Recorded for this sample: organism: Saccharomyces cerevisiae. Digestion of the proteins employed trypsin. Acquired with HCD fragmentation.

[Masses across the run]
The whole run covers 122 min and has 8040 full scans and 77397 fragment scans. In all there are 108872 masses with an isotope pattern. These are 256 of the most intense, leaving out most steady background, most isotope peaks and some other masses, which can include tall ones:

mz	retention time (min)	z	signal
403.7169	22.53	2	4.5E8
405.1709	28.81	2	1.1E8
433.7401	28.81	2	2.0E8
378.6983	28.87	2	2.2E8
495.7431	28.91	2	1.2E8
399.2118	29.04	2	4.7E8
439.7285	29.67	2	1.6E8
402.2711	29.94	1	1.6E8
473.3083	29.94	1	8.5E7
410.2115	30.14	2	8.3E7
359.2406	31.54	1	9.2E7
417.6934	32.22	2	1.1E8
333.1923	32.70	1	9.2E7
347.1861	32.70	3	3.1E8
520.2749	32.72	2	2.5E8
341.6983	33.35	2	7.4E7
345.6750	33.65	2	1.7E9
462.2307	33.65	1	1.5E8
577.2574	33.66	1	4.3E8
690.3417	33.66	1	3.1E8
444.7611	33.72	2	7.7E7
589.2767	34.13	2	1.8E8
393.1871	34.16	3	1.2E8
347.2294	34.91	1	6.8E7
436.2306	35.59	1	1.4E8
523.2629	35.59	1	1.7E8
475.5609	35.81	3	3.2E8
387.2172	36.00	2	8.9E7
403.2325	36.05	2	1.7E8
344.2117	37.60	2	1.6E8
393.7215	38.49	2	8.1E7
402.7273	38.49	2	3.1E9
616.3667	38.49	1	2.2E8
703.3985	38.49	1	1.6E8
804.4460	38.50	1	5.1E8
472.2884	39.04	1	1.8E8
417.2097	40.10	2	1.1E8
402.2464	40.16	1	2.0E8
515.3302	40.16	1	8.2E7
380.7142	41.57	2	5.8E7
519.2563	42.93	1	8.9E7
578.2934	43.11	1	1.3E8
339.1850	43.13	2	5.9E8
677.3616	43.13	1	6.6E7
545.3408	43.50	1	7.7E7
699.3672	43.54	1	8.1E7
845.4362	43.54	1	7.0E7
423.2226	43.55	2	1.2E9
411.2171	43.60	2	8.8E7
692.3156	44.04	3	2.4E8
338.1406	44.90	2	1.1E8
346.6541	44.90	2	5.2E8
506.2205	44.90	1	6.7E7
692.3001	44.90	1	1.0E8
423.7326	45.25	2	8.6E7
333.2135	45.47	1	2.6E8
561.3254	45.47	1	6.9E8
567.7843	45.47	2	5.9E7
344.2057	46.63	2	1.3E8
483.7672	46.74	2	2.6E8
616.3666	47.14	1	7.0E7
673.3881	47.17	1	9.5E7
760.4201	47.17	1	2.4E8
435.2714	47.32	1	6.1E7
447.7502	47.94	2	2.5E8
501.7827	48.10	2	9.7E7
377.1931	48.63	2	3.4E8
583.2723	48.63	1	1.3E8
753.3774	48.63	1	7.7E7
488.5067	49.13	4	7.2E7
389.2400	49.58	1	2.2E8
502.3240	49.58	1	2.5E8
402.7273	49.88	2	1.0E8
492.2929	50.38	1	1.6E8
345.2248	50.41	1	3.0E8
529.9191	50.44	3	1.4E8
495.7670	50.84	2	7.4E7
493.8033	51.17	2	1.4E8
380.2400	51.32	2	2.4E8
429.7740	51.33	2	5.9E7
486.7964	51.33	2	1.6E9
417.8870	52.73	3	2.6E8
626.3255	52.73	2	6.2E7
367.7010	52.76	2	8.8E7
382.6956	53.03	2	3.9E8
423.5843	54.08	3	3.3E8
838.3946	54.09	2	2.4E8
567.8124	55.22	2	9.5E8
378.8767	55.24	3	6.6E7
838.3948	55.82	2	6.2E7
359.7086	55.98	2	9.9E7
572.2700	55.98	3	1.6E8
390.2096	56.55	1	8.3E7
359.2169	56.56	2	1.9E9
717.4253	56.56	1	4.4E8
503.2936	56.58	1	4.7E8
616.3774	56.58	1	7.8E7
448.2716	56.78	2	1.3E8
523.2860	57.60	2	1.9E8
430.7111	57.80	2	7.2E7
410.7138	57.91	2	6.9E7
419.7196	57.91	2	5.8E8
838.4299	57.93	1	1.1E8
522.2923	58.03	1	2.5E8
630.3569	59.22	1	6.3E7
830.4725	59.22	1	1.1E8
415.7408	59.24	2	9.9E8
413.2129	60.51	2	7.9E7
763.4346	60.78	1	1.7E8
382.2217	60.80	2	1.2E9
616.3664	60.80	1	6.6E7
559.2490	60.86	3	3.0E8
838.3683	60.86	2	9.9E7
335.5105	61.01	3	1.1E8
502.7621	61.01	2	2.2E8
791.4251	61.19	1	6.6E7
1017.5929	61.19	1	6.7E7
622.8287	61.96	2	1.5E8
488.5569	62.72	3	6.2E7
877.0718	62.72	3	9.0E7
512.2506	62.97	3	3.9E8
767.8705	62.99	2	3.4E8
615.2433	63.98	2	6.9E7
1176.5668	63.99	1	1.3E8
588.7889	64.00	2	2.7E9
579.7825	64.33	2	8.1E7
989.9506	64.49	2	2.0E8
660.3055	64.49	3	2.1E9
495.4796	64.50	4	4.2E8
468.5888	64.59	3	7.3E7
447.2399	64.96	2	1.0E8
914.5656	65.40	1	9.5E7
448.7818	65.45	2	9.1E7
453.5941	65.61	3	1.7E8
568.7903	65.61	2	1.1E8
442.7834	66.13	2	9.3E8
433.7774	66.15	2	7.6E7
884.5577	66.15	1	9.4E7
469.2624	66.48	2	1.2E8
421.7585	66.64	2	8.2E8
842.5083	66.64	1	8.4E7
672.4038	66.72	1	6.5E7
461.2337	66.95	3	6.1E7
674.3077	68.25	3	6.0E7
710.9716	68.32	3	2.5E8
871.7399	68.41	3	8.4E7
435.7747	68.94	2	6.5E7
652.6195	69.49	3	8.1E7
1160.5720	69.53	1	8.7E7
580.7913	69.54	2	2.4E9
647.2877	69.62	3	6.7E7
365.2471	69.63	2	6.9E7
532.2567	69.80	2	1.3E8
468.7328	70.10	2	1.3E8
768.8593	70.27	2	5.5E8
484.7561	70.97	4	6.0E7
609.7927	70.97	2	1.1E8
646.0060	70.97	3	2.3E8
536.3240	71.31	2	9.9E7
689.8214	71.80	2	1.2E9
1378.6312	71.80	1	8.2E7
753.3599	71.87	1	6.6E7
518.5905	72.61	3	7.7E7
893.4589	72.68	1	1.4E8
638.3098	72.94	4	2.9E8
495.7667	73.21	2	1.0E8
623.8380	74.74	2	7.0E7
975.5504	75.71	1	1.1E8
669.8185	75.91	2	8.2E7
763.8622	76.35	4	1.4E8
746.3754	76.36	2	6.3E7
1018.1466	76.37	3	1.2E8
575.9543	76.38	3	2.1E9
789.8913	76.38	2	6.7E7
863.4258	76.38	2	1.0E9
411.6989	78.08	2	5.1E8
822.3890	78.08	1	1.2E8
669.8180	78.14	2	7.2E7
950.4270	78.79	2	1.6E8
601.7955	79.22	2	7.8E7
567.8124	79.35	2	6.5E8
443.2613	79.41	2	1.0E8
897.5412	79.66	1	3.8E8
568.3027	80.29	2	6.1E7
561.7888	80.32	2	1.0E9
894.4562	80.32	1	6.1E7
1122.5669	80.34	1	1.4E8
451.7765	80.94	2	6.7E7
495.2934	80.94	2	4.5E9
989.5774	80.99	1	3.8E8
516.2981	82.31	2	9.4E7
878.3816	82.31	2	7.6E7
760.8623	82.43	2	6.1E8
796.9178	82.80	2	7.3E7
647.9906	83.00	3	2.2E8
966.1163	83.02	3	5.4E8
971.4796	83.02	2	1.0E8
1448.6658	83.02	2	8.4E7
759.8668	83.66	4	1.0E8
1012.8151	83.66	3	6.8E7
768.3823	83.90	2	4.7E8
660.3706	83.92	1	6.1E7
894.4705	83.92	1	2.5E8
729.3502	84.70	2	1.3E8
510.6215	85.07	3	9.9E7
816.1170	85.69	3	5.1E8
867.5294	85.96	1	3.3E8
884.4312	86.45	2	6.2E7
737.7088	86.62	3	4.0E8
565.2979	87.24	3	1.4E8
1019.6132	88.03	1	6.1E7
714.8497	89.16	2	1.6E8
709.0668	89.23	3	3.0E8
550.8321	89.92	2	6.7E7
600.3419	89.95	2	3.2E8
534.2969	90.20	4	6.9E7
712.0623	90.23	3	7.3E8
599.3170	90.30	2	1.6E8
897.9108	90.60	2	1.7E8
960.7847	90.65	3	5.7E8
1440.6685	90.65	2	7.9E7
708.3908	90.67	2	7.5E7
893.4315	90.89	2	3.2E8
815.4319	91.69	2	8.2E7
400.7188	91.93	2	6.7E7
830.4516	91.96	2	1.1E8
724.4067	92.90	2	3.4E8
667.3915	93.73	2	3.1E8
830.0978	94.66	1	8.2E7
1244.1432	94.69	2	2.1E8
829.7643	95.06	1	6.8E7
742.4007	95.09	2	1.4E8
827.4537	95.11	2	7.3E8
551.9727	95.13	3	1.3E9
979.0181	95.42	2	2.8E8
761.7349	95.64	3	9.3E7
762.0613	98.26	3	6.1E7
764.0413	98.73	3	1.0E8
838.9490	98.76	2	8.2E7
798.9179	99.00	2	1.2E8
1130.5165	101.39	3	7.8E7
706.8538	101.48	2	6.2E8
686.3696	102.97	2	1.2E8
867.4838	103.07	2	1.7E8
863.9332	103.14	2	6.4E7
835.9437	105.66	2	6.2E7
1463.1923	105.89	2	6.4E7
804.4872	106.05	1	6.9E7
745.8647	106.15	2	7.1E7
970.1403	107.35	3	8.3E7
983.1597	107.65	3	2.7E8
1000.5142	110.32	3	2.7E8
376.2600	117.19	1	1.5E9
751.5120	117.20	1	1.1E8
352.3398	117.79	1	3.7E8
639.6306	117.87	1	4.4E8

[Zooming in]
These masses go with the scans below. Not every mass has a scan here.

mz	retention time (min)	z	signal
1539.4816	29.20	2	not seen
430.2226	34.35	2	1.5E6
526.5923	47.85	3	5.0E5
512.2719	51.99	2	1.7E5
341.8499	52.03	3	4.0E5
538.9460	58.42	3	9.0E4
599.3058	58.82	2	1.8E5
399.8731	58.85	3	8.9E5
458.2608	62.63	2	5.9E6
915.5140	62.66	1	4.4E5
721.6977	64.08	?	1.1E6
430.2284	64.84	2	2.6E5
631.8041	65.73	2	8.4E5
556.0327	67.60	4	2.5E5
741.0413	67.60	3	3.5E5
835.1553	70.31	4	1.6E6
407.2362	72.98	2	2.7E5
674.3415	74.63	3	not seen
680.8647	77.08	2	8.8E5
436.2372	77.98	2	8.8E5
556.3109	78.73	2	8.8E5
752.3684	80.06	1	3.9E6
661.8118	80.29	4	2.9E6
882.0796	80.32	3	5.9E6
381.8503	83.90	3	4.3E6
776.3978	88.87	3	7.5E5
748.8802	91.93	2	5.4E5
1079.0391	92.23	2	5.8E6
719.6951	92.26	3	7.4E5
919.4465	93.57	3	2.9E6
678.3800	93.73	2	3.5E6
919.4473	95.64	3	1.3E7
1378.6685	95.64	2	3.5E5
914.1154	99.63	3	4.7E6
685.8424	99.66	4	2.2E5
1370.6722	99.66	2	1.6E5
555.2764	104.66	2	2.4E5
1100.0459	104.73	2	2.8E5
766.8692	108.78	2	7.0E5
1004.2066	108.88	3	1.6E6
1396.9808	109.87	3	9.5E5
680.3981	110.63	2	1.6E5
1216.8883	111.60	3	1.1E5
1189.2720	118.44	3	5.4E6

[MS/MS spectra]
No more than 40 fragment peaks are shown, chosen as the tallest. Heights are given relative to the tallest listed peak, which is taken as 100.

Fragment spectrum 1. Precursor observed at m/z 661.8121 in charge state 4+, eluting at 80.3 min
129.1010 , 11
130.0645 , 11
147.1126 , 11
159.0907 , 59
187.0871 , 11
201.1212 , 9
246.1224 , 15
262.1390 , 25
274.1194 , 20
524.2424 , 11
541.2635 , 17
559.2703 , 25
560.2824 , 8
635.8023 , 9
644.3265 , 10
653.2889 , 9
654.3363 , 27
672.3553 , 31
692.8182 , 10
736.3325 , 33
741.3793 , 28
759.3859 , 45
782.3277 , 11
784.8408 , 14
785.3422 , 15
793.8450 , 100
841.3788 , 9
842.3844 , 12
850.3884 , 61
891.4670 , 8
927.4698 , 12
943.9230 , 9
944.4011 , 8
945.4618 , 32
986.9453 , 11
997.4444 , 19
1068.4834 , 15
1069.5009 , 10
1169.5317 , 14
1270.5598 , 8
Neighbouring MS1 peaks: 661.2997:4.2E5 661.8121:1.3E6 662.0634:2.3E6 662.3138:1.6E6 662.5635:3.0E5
Proposed peptides: {"KAEETISWLDSNTTASKEEFDDK": "99%"}
Identified fragments:
147.1126  y1+
262.1390  y2+
524.2424  y4+
653.2889  y5+
782.3277  y6+
997.4444  y8+
1068.4834  y9+
1169.5317  y10+
1270.5598  y11+
635.8023  y11++
692.8182  y12++
736.3325  y13++
793.8450  y14++
850.3884  y15++
986.9453  y17++
559.2703  b5+
672.3553  b6+
759.3859  b7+
945.4618  b8+
129.1010  y1-H2O+
784.8408  y14-H2O++
785.3422  y14-NH3++
841.3788  y15-H2O++
541.2635  b5-H2O+
654.3363  b6-H2O+
741.3793  b7-H2O+
927.4698  b8-H2O+
201.1212  internal IS
246.1224  internal SW-CO
274.1194  internal SW
159.0907  immonium W

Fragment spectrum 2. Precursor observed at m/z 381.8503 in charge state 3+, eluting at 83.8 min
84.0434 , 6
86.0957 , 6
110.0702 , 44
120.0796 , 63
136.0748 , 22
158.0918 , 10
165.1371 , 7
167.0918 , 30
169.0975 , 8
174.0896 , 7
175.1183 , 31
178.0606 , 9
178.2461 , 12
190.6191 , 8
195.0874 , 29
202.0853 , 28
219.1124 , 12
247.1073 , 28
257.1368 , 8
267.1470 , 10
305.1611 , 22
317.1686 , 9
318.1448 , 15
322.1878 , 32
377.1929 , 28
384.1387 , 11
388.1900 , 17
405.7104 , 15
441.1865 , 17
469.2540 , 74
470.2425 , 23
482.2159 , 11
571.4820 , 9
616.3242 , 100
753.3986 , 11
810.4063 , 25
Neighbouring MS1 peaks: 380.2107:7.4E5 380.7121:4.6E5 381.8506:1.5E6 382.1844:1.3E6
Proposed peptides: unidentified

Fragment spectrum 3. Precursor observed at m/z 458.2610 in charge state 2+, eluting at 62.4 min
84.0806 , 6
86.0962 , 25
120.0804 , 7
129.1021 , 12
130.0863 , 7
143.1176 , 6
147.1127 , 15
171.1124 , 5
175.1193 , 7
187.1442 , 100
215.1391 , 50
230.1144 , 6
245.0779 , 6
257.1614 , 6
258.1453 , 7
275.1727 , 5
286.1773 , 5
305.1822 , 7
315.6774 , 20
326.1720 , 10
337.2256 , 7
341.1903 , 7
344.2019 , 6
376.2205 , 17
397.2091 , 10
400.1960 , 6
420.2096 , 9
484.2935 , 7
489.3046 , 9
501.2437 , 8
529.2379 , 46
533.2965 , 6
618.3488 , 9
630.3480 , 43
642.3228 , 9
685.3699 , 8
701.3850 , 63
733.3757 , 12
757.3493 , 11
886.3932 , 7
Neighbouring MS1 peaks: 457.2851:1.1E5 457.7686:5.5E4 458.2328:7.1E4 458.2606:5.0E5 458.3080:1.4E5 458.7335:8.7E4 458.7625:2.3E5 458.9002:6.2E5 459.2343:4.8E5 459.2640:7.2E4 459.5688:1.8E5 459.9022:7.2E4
Proposed peptides: {"TLAPLDASK": "99%"}
Identified fragments:
147.1127  y1+
305.1822  y3+
420.2096  y4+
533.2965  y5+
630.3480  y6+
315.6774  y6++
701.3850  y7+
215.1391  b2+
286.1773  b3+
129.1021  y1-H2O+
130.0863  y1-NH3+
258.1453  y5-H2O++
187.1442  a2+
326.1720  internal PLD
397.2091  internal APLD
84.0806  immonium K-NH3
86.0962  immonium L/I

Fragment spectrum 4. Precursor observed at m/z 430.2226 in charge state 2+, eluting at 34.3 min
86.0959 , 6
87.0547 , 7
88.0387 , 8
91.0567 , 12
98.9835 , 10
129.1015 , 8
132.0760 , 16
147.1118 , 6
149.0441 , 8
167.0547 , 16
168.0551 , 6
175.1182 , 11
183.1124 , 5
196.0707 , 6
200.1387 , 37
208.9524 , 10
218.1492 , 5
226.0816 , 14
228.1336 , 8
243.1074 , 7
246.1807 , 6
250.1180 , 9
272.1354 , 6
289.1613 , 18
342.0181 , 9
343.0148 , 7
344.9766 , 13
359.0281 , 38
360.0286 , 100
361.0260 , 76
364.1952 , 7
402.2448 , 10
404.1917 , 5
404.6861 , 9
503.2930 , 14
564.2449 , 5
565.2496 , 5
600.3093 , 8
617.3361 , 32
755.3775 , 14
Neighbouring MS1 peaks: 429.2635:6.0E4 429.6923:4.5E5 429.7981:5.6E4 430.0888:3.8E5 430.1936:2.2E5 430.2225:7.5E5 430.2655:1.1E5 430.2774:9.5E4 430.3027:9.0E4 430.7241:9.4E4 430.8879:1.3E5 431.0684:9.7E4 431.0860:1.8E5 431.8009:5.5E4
Proposed peptides: {"NQNTINR": "99%"}
Identified fragments:
175.1182  y1+
289.1613  y2+
402.2448  y3+
503.2930  y4+
617.3361  y5+
243.1074  b2+
272.1354  y2-NH3+
600.3093  y5-NH3+
364.1952  y6-H2O++
226.0816  b2-NH3+
87.0547  a1+
86.0959  immonium L/I

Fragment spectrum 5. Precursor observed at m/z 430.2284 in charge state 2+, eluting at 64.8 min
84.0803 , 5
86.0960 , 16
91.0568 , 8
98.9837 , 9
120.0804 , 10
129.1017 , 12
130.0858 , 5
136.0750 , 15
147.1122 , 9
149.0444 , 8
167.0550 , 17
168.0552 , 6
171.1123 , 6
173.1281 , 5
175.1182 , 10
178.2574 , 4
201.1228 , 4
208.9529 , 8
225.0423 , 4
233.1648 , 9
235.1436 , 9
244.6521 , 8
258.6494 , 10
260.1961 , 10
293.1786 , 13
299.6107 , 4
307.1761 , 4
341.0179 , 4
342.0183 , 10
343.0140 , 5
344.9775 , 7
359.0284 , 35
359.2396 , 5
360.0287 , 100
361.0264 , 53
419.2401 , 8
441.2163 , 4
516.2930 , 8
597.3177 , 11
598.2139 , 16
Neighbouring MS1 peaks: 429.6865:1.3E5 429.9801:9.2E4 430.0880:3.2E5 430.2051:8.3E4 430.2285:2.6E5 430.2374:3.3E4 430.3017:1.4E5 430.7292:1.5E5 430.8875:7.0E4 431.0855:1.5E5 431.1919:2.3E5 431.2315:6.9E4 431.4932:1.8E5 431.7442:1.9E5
Proposed peptides: {"YVRPPPM": "50%"}
Identified fragments:
441.2163  y4+
597.3177  y5+
419.2401  b3+
516.2930  b4+
258.6494  b4++
307.1761  b5++
235.1436  a2+
136.0750  immonium Y

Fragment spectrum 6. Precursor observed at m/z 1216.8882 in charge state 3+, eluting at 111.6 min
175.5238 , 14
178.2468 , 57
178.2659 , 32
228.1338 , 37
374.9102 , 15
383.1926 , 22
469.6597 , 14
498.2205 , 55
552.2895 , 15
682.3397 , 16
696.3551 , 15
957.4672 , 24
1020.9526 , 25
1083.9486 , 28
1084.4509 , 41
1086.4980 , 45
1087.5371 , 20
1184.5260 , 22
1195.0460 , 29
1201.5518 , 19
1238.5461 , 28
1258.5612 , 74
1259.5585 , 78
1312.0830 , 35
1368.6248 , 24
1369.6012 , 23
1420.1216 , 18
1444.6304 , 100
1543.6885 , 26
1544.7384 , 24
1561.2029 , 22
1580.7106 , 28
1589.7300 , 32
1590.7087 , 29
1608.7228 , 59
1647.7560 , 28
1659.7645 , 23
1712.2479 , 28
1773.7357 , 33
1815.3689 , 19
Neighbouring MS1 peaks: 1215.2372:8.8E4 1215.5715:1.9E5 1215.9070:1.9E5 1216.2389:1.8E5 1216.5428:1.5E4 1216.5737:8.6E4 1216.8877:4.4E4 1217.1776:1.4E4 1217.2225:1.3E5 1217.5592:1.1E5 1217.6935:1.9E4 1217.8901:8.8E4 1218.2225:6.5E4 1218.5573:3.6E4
Proposed peptides: none found

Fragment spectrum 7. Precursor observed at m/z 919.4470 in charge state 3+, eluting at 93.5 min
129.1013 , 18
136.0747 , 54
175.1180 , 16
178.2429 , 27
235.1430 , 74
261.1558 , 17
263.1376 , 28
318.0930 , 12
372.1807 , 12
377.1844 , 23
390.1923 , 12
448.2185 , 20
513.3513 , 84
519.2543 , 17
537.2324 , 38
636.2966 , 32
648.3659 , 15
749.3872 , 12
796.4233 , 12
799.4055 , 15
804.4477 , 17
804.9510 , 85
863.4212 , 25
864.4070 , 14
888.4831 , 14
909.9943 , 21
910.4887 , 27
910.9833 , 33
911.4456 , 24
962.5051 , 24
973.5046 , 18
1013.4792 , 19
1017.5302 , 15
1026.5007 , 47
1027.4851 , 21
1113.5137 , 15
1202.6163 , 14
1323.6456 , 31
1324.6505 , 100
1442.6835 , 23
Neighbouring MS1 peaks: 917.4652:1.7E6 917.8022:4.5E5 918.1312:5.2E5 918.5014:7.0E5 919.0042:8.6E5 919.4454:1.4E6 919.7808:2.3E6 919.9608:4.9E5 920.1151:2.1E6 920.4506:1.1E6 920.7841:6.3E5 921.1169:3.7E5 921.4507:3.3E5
Proposed peptides: {"YVNAATGKPAPMISDDVYNIVM(+15.99)ENK": "99%"}
Identified fragments:
261.1558  y2+
390.1923  y3+
537.2324  y4+
636.2966  y5+
749.3872  y6+
863.4212  y7+
1026.5007  y8+
263.1376  b2+
377.1844  b3+
448.2185  b4+
519.2543  b5+
973.5046  b10+
129.1013  y1-H2O+
372.1807  y3-H2O+
235.1430  a2+
318.0930  internal SDD
136.0747  immonium Y

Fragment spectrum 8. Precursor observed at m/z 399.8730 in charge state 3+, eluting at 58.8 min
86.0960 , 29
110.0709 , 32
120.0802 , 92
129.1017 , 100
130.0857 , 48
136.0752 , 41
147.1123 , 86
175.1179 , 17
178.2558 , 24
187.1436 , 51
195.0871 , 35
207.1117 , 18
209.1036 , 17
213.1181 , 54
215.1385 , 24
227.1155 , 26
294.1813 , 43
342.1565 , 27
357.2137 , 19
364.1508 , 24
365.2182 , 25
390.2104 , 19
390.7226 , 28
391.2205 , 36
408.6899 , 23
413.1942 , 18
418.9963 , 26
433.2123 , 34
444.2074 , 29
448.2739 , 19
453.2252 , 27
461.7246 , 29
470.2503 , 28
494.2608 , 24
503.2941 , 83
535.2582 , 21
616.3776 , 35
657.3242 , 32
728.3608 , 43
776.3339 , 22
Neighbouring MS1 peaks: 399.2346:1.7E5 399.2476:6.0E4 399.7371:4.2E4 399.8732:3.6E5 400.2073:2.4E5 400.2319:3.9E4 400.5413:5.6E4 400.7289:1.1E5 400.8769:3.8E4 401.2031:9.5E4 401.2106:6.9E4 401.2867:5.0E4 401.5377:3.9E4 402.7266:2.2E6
Proposed peptides: {"KFGHAYEAFK": "99%"}
Identified fragments:
147.1123  y1+
294.1813  y2+
365.2182  y3+
494.2608  y4+
657.3242  y5+
728.3608  y6+
433.2123  y7++
461.7246  y8++
535.2582  y9++
470.2503  b4+
129.1017  y1-H2O+
130.0857  y1-NH3+
453.2252  b4-NH3+
227.1155  b4-NH3++
408.6899  b7-NH3++
444.2074  b8-NH3++
195.0871  internal GH
209.1036  internal HA
342.1565  internal FGH
364.1508  internal AYE
413.1942  internal FGHA
110.0709  immonium H
120.0802  immonium F
136.0752  immonium Y

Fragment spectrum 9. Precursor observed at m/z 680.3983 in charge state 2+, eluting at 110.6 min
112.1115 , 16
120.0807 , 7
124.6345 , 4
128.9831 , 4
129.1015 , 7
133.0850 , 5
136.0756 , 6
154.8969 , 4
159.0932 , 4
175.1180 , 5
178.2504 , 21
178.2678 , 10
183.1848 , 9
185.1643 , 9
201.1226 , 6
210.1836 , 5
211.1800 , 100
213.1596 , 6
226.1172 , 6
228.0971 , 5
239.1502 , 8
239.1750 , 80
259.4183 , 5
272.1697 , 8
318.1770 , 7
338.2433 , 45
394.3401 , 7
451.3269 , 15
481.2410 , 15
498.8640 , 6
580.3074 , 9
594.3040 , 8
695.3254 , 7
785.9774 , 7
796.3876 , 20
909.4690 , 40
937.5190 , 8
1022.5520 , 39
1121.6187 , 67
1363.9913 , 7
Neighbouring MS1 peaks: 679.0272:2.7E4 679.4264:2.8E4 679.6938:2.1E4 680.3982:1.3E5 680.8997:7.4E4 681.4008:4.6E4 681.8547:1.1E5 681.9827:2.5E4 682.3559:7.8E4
Proposed peptides: {"(+26.02)-VIVILTDVYGNK": "85%"}
Identified fragments:
318.1770  y3+
481.2410  y4+
580.3074  y5+
796.3876  y7+
909.4690  y8+
1022.5520  y9+
1121.6187  y10+
239.1750  b2+
338.2433  b3+
451.3269  b4+
129.1015  y1-H2O+
211.1800  a2+
185.1643  internal IV-CO
213.1596  internal IV
136.0756  immonium Y

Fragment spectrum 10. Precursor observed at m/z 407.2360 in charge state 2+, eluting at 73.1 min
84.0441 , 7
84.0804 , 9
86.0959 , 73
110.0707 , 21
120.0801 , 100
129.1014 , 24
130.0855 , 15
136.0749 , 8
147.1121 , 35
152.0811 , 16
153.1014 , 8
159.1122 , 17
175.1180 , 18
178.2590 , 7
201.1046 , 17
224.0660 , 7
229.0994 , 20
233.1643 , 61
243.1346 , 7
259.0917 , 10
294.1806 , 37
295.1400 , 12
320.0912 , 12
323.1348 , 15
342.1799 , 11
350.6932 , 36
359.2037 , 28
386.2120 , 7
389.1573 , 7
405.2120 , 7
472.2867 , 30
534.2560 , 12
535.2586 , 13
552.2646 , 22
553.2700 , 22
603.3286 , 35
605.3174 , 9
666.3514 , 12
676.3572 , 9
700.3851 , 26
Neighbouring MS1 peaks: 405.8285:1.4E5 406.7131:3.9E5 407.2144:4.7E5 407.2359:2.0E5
Proposed peptides: {"IPMLPSR": "98%"}
Identified fragments:
175.1180  y1+
359.2037  y3+
472.2867  y4+
603.3286  y5+
700.3851  y6+
350.6932  y6++
342.1799  b3+
86.0959  immonium L/I

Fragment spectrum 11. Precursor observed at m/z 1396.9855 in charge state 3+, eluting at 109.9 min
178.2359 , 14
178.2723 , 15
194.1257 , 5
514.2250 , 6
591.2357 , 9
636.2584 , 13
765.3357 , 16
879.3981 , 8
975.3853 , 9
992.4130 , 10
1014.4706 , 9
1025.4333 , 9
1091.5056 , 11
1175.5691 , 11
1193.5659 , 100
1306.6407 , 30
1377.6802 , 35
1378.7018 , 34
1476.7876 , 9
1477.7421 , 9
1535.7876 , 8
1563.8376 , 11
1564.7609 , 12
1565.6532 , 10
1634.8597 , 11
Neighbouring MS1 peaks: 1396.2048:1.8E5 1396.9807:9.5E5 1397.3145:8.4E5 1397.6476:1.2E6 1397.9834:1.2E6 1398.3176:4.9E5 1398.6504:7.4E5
Proposed peptides: {"SSNLC[+71.0371]C[+71.0371]EIVEYSAPDETAVC[+71.0371]NLASVALPAFIETSEDGK": "60%"}
Identified fragments:
765.3357  y7+
1193.5659  y11+
1306.6407  y12+
1377.6802  y13+
1634.8597  y16+
992.4130  b8+
1091.5056  b9+
1175.5691  y11-H2O+
975.3853  b8-NH3+

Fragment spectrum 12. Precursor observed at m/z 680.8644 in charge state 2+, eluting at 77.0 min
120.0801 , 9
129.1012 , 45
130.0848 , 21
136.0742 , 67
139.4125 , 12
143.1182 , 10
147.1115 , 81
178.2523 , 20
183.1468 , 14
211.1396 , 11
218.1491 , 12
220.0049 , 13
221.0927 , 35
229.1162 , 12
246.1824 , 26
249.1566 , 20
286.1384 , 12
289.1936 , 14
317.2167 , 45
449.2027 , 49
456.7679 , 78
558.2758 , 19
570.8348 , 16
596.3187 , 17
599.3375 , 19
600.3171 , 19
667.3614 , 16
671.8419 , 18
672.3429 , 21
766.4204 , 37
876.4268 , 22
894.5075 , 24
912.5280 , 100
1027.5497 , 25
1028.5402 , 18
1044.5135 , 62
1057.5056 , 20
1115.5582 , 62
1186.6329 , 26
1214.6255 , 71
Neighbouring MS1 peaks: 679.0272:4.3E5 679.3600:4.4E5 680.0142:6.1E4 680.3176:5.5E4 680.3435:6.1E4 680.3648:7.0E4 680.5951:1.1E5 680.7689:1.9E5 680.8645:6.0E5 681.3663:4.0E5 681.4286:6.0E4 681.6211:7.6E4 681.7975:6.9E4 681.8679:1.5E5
Proposed peptides: {"YGLDPNRIDAVK": "99%"}
Identified fragments:
147.1115  y1+
246.1824  y2+
317.2167  y3+
912.5280  y8+
456.7679  y8++
1027.5497  y9+
599.3375  y11++
221.0927  b2+
449.2027  b4+
1044.5135  b9+
1115.5582  b10+
558.2758  b10++
1214.6255  b11+
129.1012  y1-H2O+
130.0848  y1-NH3+
894.5075  y8-H2O+
672.3429  p-NH3++
286.1384  internal GLD
596.3187  internal PNRID
136.0742  immonium Y

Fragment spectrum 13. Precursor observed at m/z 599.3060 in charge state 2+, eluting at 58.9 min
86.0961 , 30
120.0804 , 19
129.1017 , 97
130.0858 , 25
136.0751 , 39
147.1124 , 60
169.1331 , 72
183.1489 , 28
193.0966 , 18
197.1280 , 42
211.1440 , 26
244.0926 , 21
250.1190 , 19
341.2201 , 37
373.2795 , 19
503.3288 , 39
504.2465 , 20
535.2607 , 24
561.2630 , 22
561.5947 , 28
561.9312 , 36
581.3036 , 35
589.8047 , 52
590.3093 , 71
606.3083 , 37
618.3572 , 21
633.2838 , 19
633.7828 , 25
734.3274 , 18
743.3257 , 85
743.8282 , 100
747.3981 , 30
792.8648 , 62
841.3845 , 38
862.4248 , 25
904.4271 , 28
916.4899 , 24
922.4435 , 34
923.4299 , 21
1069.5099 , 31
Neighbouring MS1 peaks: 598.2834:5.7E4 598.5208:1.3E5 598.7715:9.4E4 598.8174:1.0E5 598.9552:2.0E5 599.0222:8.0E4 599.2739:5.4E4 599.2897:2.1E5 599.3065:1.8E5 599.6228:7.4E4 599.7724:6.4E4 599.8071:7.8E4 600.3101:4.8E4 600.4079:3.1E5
Proposed peptides: {"KFGHAYEAFK": "90%"}
Identified fragments:
147.1124  y1+
922.4435  y8+
1069.5099  y9+
535.2607  y9++
904.4271  b8+
129.1017  y1-H2O+
130.0858  y1-NH3+
590.3093  p-H2O++
120.0804  immonium F
136.0751  immonium Y

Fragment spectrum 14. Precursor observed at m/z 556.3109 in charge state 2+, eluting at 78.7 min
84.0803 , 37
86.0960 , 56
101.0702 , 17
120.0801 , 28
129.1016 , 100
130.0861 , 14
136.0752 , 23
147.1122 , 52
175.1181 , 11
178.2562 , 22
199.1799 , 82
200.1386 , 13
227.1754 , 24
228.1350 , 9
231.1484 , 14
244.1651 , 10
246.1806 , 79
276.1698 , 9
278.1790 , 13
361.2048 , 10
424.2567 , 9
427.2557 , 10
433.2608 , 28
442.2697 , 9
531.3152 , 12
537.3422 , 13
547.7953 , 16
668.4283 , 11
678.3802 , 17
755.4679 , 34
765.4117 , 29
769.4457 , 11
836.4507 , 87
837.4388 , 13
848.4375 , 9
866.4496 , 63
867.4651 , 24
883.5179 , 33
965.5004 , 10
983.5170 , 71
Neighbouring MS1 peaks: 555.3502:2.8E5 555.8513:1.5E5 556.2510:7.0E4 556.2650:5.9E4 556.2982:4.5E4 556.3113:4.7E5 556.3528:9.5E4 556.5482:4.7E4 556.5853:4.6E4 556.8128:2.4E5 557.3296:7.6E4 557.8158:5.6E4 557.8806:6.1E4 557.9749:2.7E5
Proposed peptides: {"KFASFGIDVK": "99%"}
Identified fragments:
147.1122  y1+
246.1806  y2+
361.2048  y3+
531.3152  y5+
678.3802  y6+
765.4117  y7+
836.4507  y8+
983.5170  y9+
276.1698  b2+
965.5004  b9+
129.1016  y1-H2O+
130.0861  y1-NH3+
547.7953  p-NH3++
84.0803  immonium K-NH3
86.0960  immonium L/I
120.0801  immonium F

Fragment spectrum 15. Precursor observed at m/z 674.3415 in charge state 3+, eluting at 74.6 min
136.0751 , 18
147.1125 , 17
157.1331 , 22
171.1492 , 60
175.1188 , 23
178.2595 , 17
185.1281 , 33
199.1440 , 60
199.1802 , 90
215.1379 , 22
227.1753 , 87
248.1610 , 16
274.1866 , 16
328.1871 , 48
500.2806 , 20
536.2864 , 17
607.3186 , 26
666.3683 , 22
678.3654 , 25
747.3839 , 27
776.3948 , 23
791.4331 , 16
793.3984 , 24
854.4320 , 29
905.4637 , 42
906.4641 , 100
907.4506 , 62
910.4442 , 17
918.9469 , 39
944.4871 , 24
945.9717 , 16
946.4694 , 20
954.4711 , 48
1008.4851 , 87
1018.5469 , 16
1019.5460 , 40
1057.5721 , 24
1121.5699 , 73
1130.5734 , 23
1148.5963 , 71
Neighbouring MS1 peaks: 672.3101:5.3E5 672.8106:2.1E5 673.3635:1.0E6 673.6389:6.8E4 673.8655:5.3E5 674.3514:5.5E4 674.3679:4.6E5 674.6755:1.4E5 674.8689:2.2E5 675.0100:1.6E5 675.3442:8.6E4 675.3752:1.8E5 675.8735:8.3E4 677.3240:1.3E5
Proposed peptides: {"IAENTELHSHIFEPEVR": "90%"}
Identified fragments:
175.1188  y1+
274.1866  y2+
500.2806  y4+
776.3948  y6+
854.4320  y14++
918.9469  y15++
954.4711  y16++
185.1281  b2+
910.4442  y15-NH3++
157.1331  a2+

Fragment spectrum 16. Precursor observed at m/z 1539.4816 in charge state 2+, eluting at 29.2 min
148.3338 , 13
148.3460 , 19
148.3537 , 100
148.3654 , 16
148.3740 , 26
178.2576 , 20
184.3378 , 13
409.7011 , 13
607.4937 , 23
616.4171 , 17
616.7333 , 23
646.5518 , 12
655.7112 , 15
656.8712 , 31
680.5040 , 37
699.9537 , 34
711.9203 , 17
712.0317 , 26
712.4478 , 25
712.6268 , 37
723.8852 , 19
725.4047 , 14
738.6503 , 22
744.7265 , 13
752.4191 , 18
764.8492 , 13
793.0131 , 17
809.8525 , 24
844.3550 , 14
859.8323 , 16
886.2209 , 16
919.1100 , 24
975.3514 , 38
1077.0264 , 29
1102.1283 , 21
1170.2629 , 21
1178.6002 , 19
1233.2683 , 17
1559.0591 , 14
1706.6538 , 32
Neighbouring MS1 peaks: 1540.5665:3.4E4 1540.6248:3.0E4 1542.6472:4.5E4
Proposed peptides: no reliable match

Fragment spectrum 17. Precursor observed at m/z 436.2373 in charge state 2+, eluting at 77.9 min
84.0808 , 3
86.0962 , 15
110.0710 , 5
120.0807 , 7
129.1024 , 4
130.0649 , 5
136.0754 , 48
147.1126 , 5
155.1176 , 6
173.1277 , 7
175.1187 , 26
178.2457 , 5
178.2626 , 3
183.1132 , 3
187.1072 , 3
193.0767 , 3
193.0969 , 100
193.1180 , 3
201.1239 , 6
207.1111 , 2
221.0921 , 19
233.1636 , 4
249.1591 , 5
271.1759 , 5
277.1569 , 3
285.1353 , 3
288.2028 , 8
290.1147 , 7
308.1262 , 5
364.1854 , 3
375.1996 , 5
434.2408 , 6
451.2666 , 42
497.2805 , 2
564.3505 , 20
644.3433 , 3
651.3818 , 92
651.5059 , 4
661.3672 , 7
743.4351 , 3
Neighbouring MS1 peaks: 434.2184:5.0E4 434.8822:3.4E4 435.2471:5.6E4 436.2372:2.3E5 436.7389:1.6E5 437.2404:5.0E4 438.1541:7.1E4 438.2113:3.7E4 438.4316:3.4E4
Proposed peptides: {"GYSLYIR": "98%"}
Identified fragments:
175.1187  y1+
288.2028  y2+
451.2666  y3+
564.3505  y4+
651.3818  y5+
221.0921  b2+
308.1262  b3+
271.1759  y2-NH3+
434.2408  y3-NH3+
290.1147  b3-H2O+
193.0969  a2+
173.1277  internal SL-CO
183.1132  internal SL-H2O
201.1239  internal SL
249.1591  internal LY-CO
277.1569  internal LY
364.1854  internal YSL
86.0962  immonium L/I
136.0754  immonium Y

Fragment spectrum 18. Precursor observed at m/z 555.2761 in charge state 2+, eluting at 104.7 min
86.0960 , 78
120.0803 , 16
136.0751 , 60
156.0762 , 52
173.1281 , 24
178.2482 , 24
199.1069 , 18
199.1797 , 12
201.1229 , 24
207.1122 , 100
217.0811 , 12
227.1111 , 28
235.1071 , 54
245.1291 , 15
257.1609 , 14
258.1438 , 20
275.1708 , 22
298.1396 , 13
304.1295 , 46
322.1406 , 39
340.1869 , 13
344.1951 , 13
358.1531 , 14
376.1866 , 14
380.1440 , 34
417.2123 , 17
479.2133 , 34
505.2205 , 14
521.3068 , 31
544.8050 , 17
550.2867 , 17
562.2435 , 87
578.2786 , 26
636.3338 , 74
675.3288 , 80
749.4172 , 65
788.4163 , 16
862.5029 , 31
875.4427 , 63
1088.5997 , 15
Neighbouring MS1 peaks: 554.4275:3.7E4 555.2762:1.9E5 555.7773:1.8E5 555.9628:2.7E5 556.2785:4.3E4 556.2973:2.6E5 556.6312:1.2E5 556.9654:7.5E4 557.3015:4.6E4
Proposed peptides: {"AYSILGFMAH": "99%"}
Identified fragments:
156.0762  y1+
227.1111  y2+
358.1531  y3+
505.2205  y4+
562.2435  y5+
675.3288  y6+
788.4163  y7+
875.4427  y8+
235.1071  b2+
322.1406  b3+
304.1295  b3-H2O+
417.2123  b4-H2O+
207.1122  a2+
173.1281  internal SI-CO
201.1229  internal SI
86.0960  immonium L/I
120.0803  immonium F
136.0751  immonium Y

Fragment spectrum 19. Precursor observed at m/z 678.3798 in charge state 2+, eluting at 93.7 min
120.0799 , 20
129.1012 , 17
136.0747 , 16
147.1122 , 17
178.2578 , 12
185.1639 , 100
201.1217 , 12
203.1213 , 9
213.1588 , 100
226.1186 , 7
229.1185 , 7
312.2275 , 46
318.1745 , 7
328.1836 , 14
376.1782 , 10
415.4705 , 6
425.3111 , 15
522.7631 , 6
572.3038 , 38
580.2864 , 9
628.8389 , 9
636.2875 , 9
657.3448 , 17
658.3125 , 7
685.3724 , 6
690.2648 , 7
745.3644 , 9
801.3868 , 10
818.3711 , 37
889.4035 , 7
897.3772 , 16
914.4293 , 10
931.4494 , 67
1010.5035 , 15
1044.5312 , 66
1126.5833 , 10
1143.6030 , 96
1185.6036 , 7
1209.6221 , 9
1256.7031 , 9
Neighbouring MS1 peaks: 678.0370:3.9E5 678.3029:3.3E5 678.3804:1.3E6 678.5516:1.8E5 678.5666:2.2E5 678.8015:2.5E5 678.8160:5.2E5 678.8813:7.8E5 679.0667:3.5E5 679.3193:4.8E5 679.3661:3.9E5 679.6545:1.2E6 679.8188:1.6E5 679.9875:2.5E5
Proposed peptides: {"VIVILTDVYGNK plus a sodium ion in place of a proton (+21.982 Da), site not determined": "90%"}
Identified fragments:
147.1122  y1+
318.1745  y3+
818.3711  y7+
931.4494  y8+
1044.5312  y9+
522.7631  y9++
1143.6030  y10+
572.3038  y10++
628.8389  y11++
213.1588  b2+
312.2275  b3+
425.3111  b4+
129.1012  y1-H2O+
914.4293  y8-NH3+
1126.5833  y10-NH3+
185.1639  a2+
136.0747  immonium Y

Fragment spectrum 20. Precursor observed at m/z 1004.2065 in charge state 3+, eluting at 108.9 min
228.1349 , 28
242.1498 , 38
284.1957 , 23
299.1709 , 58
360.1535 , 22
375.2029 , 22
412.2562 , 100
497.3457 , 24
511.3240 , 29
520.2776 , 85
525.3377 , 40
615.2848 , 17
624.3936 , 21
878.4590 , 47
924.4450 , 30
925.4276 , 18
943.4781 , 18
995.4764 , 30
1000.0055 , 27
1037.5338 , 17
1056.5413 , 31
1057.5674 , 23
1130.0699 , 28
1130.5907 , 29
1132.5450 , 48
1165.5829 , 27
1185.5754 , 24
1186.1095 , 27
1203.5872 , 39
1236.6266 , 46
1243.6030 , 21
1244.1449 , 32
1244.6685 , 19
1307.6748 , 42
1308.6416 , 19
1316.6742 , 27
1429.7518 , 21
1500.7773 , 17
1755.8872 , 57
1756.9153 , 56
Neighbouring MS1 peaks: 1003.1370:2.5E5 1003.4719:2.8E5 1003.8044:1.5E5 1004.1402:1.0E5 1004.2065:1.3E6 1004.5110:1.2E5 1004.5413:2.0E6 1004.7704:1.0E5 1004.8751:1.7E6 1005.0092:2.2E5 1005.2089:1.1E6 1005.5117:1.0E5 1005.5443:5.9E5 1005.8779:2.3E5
Proposed peptides: {"IGLQIVQFINEPSAALLAHAEQFPFEK": "99%"}
Identified fragments:
520.2776  y4+
924.4450  y7+
995.4764  y8+
1132.5450  y9+
1203.5872  y10+
1316.6742  y11+
1429.7518  y12+
1500.7773  y13+
1755.8872  y16+
878.4590  y16++
1000.0055  y18++
1056.5413  y19++
1130.0699  y20++
284.1957  b3+
412.2562  b4+
525.3377  b5+
1185.5754  y10-H2O+
497.3457  a5+
228.1349  internal VQ
242.1498  internal LQ
299.1709  internal GLQ
375.2029  internal VQF

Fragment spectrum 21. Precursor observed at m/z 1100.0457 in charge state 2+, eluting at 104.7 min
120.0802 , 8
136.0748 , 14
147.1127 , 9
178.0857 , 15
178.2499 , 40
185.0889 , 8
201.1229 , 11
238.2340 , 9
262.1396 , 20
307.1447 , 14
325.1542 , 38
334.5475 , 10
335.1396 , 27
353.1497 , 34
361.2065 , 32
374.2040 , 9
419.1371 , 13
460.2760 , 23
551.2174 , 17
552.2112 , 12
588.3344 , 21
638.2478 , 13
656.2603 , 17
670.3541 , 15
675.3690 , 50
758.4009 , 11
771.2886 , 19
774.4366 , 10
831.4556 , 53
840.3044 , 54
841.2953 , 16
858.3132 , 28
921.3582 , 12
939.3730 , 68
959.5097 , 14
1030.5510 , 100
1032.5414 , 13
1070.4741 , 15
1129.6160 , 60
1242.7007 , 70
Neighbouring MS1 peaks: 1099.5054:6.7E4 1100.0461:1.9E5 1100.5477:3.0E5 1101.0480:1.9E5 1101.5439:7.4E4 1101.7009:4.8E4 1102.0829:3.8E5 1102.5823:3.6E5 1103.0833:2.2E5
Proposed peptides: {"(+42.01)-YFSESDSVLVAQGVSGAVVDK": "85%"}
Identified fragments:
147.1127  y1+
262.1396  y2+
361.2065  y3+
460.2760  y4+
588.3344  y6+
675.3690  y7+
774.4366  y8+
831.4556  y9+
959.5097  y10+
1030.5510  y11+
1129.6160  y12+
1242.7007  y13+
353.1497  b2+
656.2603  b5+
771.2886  b6+
858.3132  b7+
1070.4741  b9+
335.1396  b2-H2O+
551.2174  b4-H2O+
638.2478  b5-H2O+
840.3044  b7-H2O+
939.3730  b8-H2O+
178.0857  a1+
325.1542  a2+
419.1371  internal SESD
120.0802  immonium F
136.0748  immonium Y

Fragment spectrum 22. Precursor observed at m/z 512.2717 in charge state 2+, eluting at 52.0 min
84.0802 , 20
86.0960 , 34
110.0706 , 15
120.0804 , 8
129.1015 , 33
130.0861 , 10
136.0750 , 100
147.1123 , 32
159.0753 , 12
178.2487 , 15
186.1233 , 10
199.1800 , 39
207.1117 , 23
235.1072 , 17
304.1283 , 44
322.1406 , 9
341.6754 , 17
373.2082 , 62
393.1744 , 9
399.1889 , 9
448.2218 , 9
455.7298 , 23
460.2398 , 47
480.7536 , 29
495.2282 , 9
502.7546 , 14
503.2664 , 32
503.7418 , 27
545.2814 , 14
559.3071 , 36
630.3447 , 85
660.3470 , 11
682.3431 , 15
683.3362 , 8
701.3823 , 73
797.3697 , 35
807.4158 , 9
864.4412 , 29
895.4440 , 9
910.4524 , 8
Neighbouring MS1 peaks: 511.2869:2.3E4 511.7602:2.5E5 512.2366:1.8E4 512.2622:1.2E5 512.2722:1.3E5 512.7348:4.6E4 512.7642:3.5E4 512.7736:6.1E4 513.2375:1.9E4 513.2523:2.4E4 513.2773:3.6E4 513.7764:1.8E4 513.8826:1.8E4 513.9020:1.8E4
Proposed peptides: {"LLDHFNHK": "99%"}
Identified fragments:
147.1123  y1+
545.2814  y4+
682.3431  y5+
341.6754  y5++
797.3697  y6+
399.1889  y6++
910.4524  y7+
455.7298  y7++
129.1015  y1-H2O+
130.0861  y1-NH3+
199.1800  a2+
503.2664  p-H2O++
84.0802  immonium K-NH3
86.0960  immonium L/I
110.0706  immonium H
120.0804  immonium F
Another precursor seems to contribute: GTYAAVSPEK, 2+, precursor 511.76. Ions: b2+ 159.0753, b3+ 322.1406, y3+ 373.2082, b4+ 393.1744, y4+ 460.2398, y5+ 559.3071, y6+ 630.3447, y7+ 701.3823, y8+ 864.4412

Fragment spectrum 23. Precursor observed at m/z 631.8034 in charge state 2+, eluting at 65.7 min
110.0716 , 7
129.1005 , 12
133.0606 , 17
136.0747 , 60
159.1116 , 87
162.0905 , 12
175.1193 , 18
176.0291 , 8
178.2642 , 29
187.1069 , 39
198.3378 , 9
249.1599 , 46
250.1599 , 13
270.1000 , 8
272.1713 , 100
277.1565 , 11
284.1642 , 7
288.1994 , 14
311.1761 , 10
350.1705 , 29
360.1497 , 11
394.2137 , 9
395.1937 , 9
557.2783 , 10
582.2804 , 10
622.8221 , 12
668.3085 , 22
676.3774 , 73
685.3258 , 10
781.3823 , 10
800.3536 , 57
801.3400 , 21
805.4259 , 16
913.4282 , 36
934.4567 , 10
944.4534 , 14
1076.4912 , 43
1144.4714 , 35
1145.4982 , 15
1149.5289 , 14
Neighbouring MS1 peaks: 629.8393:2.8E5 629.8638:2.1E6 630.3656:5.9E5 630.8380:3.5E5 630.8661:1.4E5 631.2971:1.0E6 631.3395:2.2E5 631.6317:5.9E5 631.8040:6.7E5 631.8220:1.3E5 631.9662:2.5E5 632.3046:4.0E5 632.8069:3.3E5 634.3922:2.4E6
Proposed peptides: {"SVYIDQSHSLN": "99%"}
Identified fragments:
133.0606  y1+
685.3258  y6+
800.3536  y7+
913.4282  y8+
1076.4912  y9+
187.1069  b2+
350.1705  b3+
668.3085  y6-NH3+
159.1116  a2+
249.1599  internal YI-CO
277.1565  internal YI
110.0716  immonium H
136.0747  immonium Y

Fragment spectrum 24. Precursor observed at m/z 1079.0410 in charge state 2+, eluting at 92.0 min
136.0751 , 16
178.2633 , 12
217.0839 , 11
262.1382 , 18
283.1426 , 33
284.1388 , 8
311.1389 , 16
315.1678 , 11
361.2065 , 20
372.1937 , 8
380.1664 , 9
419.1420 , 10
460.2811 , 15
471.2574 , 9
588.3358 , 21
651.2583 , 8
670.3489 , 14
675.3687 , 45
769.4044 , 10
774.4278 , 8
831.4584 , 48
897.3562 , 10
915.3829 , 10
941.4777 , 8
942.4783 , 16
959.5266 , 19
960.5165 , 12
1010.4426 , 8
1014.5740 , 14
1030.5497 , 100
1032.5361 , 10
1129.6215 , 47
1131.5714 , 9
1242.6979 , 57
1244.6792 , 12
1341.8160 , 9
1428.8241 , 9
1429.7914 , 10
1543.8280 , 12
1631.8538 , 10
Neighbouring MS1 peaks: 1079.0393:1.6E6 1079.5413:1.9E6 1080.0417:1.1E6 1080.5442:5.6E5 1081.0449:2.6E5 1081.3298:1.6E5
Compared with scan 21, this peptide measures about 42.01 Da lighter. Shared peaks include scan 21's y6+, y7+, y8+, y9+, y10+, y11+, y12+ and y13+. Shifted by that mass: that scan's b2+ to 311.1389.
Proposed peptides: {"YFSESDSVLVAQGVSGAVVDK": "99%"}
Identified fragments:
262.1382  y2+
361.2065  y3+
460.2811  y4+
588.3358  y6+
675.3687  y7+
774.4278  y8+
831.4584  y9+
959.5266  y10+
1030.5497  y11+
1129.6215  y12+
1242.6979  y13+
1428.8241  y15+
1543.8280  y16+
311.1389  b2+
915.3829  b8+
942.4783  y10-NH3+
471.2574  y10-H2O++
380.1664  b3-H2O+
897.3562  b8-H2O+
1010.4426  b9-H2O+
283.1426  a2+
217.0839  internal SE
315.1678  internal VSGA
419.1420  internal SESD
136.0751  immonium Y

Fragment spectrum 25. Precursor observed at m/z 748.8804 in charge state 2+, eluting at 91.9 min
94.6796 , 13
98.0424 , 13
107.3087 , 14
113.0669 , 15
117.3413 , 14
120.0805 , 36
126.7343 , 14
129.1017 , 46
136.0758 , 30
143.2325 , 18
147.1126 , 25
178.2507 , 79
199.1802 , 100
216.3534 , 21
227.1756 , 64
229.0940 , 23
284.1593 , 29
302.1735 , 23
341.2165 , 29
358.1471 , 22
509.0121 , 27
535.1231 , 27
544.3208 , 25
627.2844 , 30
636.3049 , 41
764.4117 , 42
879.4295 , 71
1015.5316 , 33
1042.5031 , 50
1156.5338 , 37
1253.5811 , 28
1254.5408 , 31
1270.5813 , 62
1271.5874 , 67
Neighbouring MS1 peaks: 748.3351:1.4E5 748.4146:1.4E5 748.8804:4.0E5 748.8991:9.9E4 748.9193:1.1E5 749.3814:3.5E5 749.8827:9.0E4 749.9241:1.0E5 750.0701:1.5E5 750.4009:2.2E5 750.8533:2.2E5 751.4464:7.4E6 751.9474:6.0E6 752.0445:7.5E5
Proposed peptides: {"LLNNYDYGHLFK": "99%"}
Identified fragments:
147.1126  y1+
544.3208  y4+
764.4117  y6+
879.4295  y7+
1042.5031  y8+
1156.5338  y9+
1270.5813  y10+
227.1756  b2+
341.2165  b3+
129.1017  y1-H2O+
1253.5811  y10-NH3+
627.2844  y10-NH3++
199.1802  a2+
229.0940  internal NN
358.1471  internal YGH
120.0805  immonium F
136.0758  immonium Y
1271.5874  y10+ isotope

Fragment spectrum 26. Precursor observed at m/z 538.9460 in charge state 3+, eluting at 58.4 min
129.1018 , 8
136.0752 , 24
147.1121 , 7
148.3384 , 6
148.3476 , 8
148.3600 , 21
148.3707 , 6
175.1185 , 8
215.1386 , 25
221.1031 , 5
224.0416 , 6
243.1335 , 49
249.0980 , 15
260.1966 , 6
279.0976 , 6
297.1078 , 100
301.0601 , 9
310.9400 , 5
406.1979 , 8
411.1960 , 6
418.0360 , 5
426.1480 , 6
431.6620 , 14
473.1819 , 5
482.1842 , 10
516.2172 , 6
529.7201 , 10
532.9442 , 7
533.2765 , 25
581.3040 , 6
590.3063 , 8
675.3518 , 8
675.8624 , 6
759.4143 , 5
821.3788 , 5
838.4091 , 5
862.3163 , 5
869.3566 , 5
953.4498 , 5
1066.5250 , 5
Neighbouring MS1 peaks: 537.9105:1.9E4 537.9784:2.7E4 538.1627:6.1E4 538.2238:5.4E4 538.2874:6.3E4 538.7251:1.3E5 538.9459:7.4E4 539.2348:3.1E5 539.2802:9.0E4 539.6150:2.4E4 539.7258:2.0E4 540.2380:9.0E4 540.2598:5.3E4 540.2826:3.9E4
Proposed peptides: {"QHAVILDQEKYDR": "99%"}
Identified fragments:
175.1185  y1+
581.3040  y4+
838.4091  y6+
953.4498  y7+
1066.5250  y8+
590.3063  y9++
675.3518  y11++
821.3788  y6-NH3+
411.1960  y6-NH3++
249.0980  b2-NH3+
759.4143  b7-H2O+
532.9442  p-H2O+++
533.2765  p-NH3+++
136.0752  immonium Y

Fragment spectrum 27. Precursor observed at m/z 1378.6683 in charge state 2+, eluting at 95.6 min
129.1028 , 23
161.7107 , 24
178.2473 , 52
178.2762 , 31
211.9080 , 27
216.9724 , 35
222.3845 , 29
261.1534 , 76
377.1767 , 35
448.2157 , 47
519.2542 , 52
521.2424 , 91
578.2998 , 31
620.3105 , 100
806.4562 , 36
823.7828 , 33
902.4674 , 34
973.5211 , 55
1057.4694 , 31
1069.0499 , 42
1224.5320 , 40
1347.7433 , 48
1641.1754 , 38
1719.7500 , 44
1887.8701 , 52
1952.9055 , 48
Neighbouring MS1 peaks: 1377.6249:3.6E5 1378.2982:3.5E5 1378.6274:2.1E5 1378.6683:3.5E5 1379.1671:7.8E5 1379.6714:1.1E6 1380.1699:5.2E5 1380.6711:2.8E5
Same neutral mass as scan 7, in a different charge state, but 2 min later. A modification may sit on another residue here, which would move the fragments between the two sites. The peaks in common include scan 7's b3+, b4+, b5+, b10+ and y2+.
Proposed peptides: {"YVNAATGKPAPM(+15.99)ISDDVYNIVMENK": "90%"}
Identified fragments:
261.1534  y2+
521.2424  y4+
377.1767  b3+
448.2157  b4+
519.2542  b5+
620.3105  b6+
902.4674  b9+
973.5211  b10+
129.1028  y1-H2O+

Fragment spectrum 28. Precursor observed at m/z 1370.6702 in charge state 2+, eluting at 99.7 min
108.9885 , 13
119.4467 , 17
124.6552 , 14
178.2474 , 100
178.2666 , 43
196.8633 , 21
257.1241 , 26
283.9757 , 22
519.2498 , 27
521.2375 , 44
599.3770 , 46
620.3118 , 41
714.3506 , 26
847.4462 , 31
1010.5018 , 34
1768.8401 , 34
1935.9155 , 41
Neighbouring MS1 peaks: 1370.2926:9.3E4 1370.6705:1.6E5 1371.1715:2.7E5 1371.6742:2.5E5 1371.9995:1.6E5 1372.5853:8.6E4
Compared with scan 7, the neutral mass is about 15.99 Da lighter. Recurring here: scan 7's b5+. Shifted by that mass: scan 7's y4+ to 521.2375, y7+ to 847.4462, y8+ to 1010.5018.
Proposed peptides: {"YVNAATGKPAPMISDDVYNIVMENK": "90%"}
Identified fragments:
521.2375  y4+
847.4462  y7+
1010.5018  y8+
1935.9155  y17+
519.2498  b5+
620.3118  b6+
257.1241  internal NAA

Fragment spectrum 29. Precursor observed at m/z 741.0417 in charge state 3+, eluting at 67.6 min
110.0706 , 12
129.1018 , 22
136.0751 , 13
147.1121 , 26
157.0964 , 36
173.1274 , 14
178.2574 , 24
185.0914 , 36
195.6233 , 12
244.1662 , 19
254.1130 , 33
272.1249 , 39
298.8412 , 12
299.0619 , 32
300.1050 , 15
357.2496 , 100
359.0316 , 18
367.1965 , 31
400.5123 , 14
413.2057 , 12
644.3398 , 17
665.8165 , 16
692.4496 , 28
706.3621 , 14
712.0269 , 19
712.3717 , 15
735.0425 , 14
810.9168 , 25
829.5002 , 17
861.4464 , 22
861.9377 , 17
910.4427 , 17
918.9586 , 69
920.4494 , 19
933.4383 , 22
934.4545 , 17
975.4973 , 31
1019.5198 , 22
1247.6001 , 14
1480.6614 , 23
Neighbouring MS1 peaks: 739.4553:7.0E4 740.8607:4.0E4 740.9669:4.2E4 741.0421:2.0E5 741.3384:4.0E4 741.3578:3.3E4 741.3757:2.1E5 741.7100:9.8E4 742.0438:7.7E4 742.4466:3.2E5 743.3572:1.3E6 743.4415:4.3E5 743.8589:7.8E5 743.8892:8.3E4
Proposed peptides: {"SPSIDTSSSESNSLHHVVPIK": "90%"}
Identified fragments:
147.1121  y1+
357.2496  y3+
692.4496  y6+
829.5002  y7+
810.9168  y15++
861.4464  y16++
918.9586  y17++
975.4973  y18++
712.0269  y20+++
185.0914  b2+
272.1249  b3+
129.1018  y1-H2O+
910.4427  y17-NH3++
254.1130  b3-H2O+
367.1965  b4-H2O+
157.0964  a2+
735.0425  p-H2O+++
413.2057  internal PSID
110.0706  immonium H

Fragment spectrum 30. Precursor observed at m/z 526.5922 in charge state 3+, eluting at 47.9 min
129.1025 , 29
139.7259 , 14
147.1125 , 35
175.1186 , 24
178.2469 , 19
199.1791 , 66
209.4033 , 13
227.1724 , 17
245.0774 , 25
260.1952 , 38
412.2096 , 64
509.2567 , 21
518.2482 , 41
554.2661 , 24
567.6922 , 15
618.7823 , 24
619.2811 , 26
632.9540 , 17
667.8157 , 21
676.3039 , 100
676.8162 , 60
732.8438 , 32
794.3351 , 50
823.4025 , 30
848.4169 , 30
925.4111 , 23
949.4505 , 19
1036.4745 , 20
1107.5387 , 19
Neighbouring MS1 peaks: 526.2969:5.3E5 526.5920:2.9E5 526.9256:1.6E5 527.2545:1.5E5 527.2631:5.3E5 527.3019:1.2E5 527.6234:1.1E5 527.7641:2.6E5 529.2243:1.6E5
Proposed peptides: {"LLDEASTSGDKQGEK": "99%"}
Identified fragments:
147.1125  y1+
848.4169  y8+
949.4505  y9+
1036.4745  y10+
1107.5387  y11+
554.2661  y11++
618.7823  y12++
676.3039  y13++
732.8438  y14++
227.1724  b2+
129.1025  y1-H2O+
199.1791  a2+
245.0774  internal DE
619.2811  y12++ isotope

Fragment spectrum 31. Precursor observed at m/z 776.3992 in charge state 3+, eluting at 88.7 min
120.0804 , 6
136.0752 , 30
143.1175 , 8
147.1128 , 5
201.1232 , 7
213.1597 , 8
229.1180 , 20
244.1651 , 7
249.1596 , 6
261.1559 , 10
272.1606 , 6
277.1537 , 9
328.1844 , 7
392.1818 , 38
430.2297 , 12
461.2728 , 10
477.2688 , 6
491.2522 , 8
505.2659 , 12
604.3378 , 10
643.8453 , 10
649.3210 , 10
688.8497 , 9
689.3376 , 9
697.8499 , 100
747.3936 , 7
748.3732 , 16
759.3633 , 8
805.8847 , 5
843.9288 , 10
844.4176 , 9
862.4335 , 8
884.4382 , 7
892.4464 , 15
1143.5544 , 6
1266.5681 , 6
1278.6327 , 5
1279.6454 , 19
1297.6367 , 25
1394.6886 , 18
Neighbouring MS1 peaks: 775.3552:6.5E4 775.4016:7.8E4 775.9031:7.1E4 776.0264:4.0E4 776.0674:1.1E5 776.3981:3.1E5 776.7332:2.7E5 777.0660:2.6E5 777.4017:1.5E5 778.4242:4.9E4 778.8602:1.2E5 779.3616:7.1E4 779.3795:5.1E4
Proposed peptides: {"LDYLVIDTPPGTSDEHISINK": "99%"}
Identified fragments:
147.1128  y1+
261.1559  y2+
461.2728  y4+
1143.5544  y10+
1297.6367  y12+
649.3210  y12++
1394.6886  y13+
697.8499  y13++
748.3732  y14++
805.8847  y15++
862.4335  y16++
229.1180  b2+
392.1818  b3+
505.2659  b4+
604.3378  b5+
688.8497  y13-H2O++
689.3376  y13-NH3++
201.1232  a2+
477.2688  a4+
213.1597  internal LV
249.1596  internal YL-CO
277.1537  internal YL
328.1844  internal VID
491.2522  internal DYLV
136.0752  immonium Y

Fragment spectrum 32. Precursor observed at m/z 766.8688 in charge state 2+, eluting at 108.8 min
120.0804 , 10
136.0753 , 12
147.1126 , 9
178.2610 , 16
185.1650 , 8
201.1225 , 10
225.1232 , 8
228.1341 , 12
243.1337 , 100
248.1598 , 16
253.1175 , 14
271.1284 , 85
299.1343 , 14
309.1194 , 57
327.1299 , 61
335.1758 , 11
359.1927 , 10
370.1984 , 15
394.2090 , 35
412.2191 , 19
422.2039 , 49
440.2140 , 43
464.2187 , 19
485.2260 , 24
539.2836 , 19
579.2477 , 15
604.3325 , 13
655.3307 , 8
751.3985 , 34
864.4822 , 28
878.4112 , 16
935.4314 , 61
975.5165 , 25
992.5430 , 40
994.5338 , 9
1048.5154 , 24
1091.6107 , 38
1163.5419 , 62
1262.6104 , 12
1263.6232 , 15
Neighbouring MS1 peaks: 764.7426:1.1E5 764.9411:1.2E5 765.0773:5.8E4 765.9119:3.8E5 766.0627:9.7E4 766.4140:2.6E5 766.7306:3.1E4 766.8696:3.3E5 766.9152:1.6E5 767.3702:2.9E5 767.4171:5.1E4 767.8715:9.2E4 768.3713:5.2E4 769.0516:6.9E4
Proposed peptides: {"(+42.01)-DLVDLGIWDEGMK": "75%"}
Identified fragments:
147.1126  y1+
335.1758  y3+
464.2187  y4+
579.2477  y5+
878.4112  y7+
935.4314  y8+
1048.5154  y9+
1163.5419  y10+
1262.6104  y11+
271.1284  b2+
370.1984  b3+
485.2260  b4+
655.3307  b6+
253.1175  b2-H2O+
243.1337  a2+
1263.6232  y11+ isotope

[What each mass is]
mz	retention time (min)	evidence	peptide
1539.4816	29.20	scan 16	unknown
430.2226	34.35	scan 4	NQNTINR
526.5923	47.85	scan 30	LLDEASTSGDKQGEK
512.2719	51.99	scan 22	LLDHFNHK
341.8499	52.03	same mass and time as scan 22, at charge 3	LLDHFNHK
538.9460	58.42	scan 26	QHAVILDQEKYDR
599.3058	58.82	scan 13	KFGHAYEAFK
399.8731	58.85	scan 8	KFGHAYEAFK
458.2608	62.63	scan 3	TLAPLDASK
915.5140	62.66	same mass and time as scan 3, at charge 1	TLAPLDASK
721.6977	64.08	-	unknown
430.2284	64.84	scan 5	YVRPPPM (only a guess)
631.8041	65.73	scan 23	SVYIDQSHSLN
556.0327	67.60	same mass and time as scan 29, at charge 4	SPSIDTSSSESNSLHHVVPIK
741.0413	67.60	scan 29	SPSIDTSSSESNSLHHVVPIK
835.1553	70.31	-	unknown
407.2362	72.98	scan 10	IPMLPSR
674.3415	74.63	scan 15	IAENTELHSHIFEPEVR
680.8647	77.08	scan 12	YGLDPNRIDAVK
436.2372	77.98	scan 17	GYSLYIR
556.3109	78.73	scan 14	KFASFGIDVK
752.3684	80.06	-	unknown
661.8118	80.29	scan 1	KAEETISWLDSNTTASKEEFDDK
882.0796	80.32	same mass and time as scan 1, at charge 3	KAEETISWLDSNTTASKEEFDDK
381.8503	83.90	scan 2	unknown
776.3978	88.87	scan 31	LDYLVIDTPPGTSDEHISINK
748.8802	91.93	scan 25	LLNNYDYGHLFK
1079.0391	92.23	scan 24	YFSESDSVLVAQGVSGAVVDK
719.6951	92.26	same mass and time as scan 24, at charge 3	YFSESDSVLVAQGVSGAVVDK
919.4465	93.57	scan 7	YVNAATGKPAPMISDDVYNIVM(+15.99)ENK
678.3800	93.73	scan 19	VIVILTDVYGNK, carrying a sodium ion in place of a proton (+21.982 Da) at an undetermined site
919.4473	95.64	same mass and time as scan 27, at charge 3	YVNAATGKPAPM(+15.99)ISDDVYNIVMENK
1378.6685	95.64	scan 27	YVNAATGKPAPM(+15.99)ISDDVYNIVMENK
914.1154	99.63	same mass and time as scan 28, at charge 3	YVNAATGKPAPMISDDVYNIVMENK
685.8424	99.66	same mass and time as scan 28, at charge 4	YVNAATGKPAPMISDDVYNIVMENK
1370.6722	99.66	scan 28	YVNAATGKPAPMISDDVYNIVMENK
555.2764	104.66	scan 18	AYSILGFMAH
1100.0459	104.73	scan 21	(+42.01)-YFSESDSVLVAQGVSGAVVDK
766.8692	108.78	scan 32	(+42.01)-DLVDLGIWDEGMK (uncertain)
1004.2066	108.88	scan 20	IGLQIVQFINEPSAALLAHAEQFPFEK
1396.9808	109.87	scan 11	SSNLC[+71.0371]C[+71.0371]EIVEYSAPDETAVC[+71.0371]NLASVALPAFIETSEDGK (uncertain)
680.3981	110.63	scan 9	(+26.02)-VIVILTDVYGNK
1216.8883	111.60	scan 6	unknown
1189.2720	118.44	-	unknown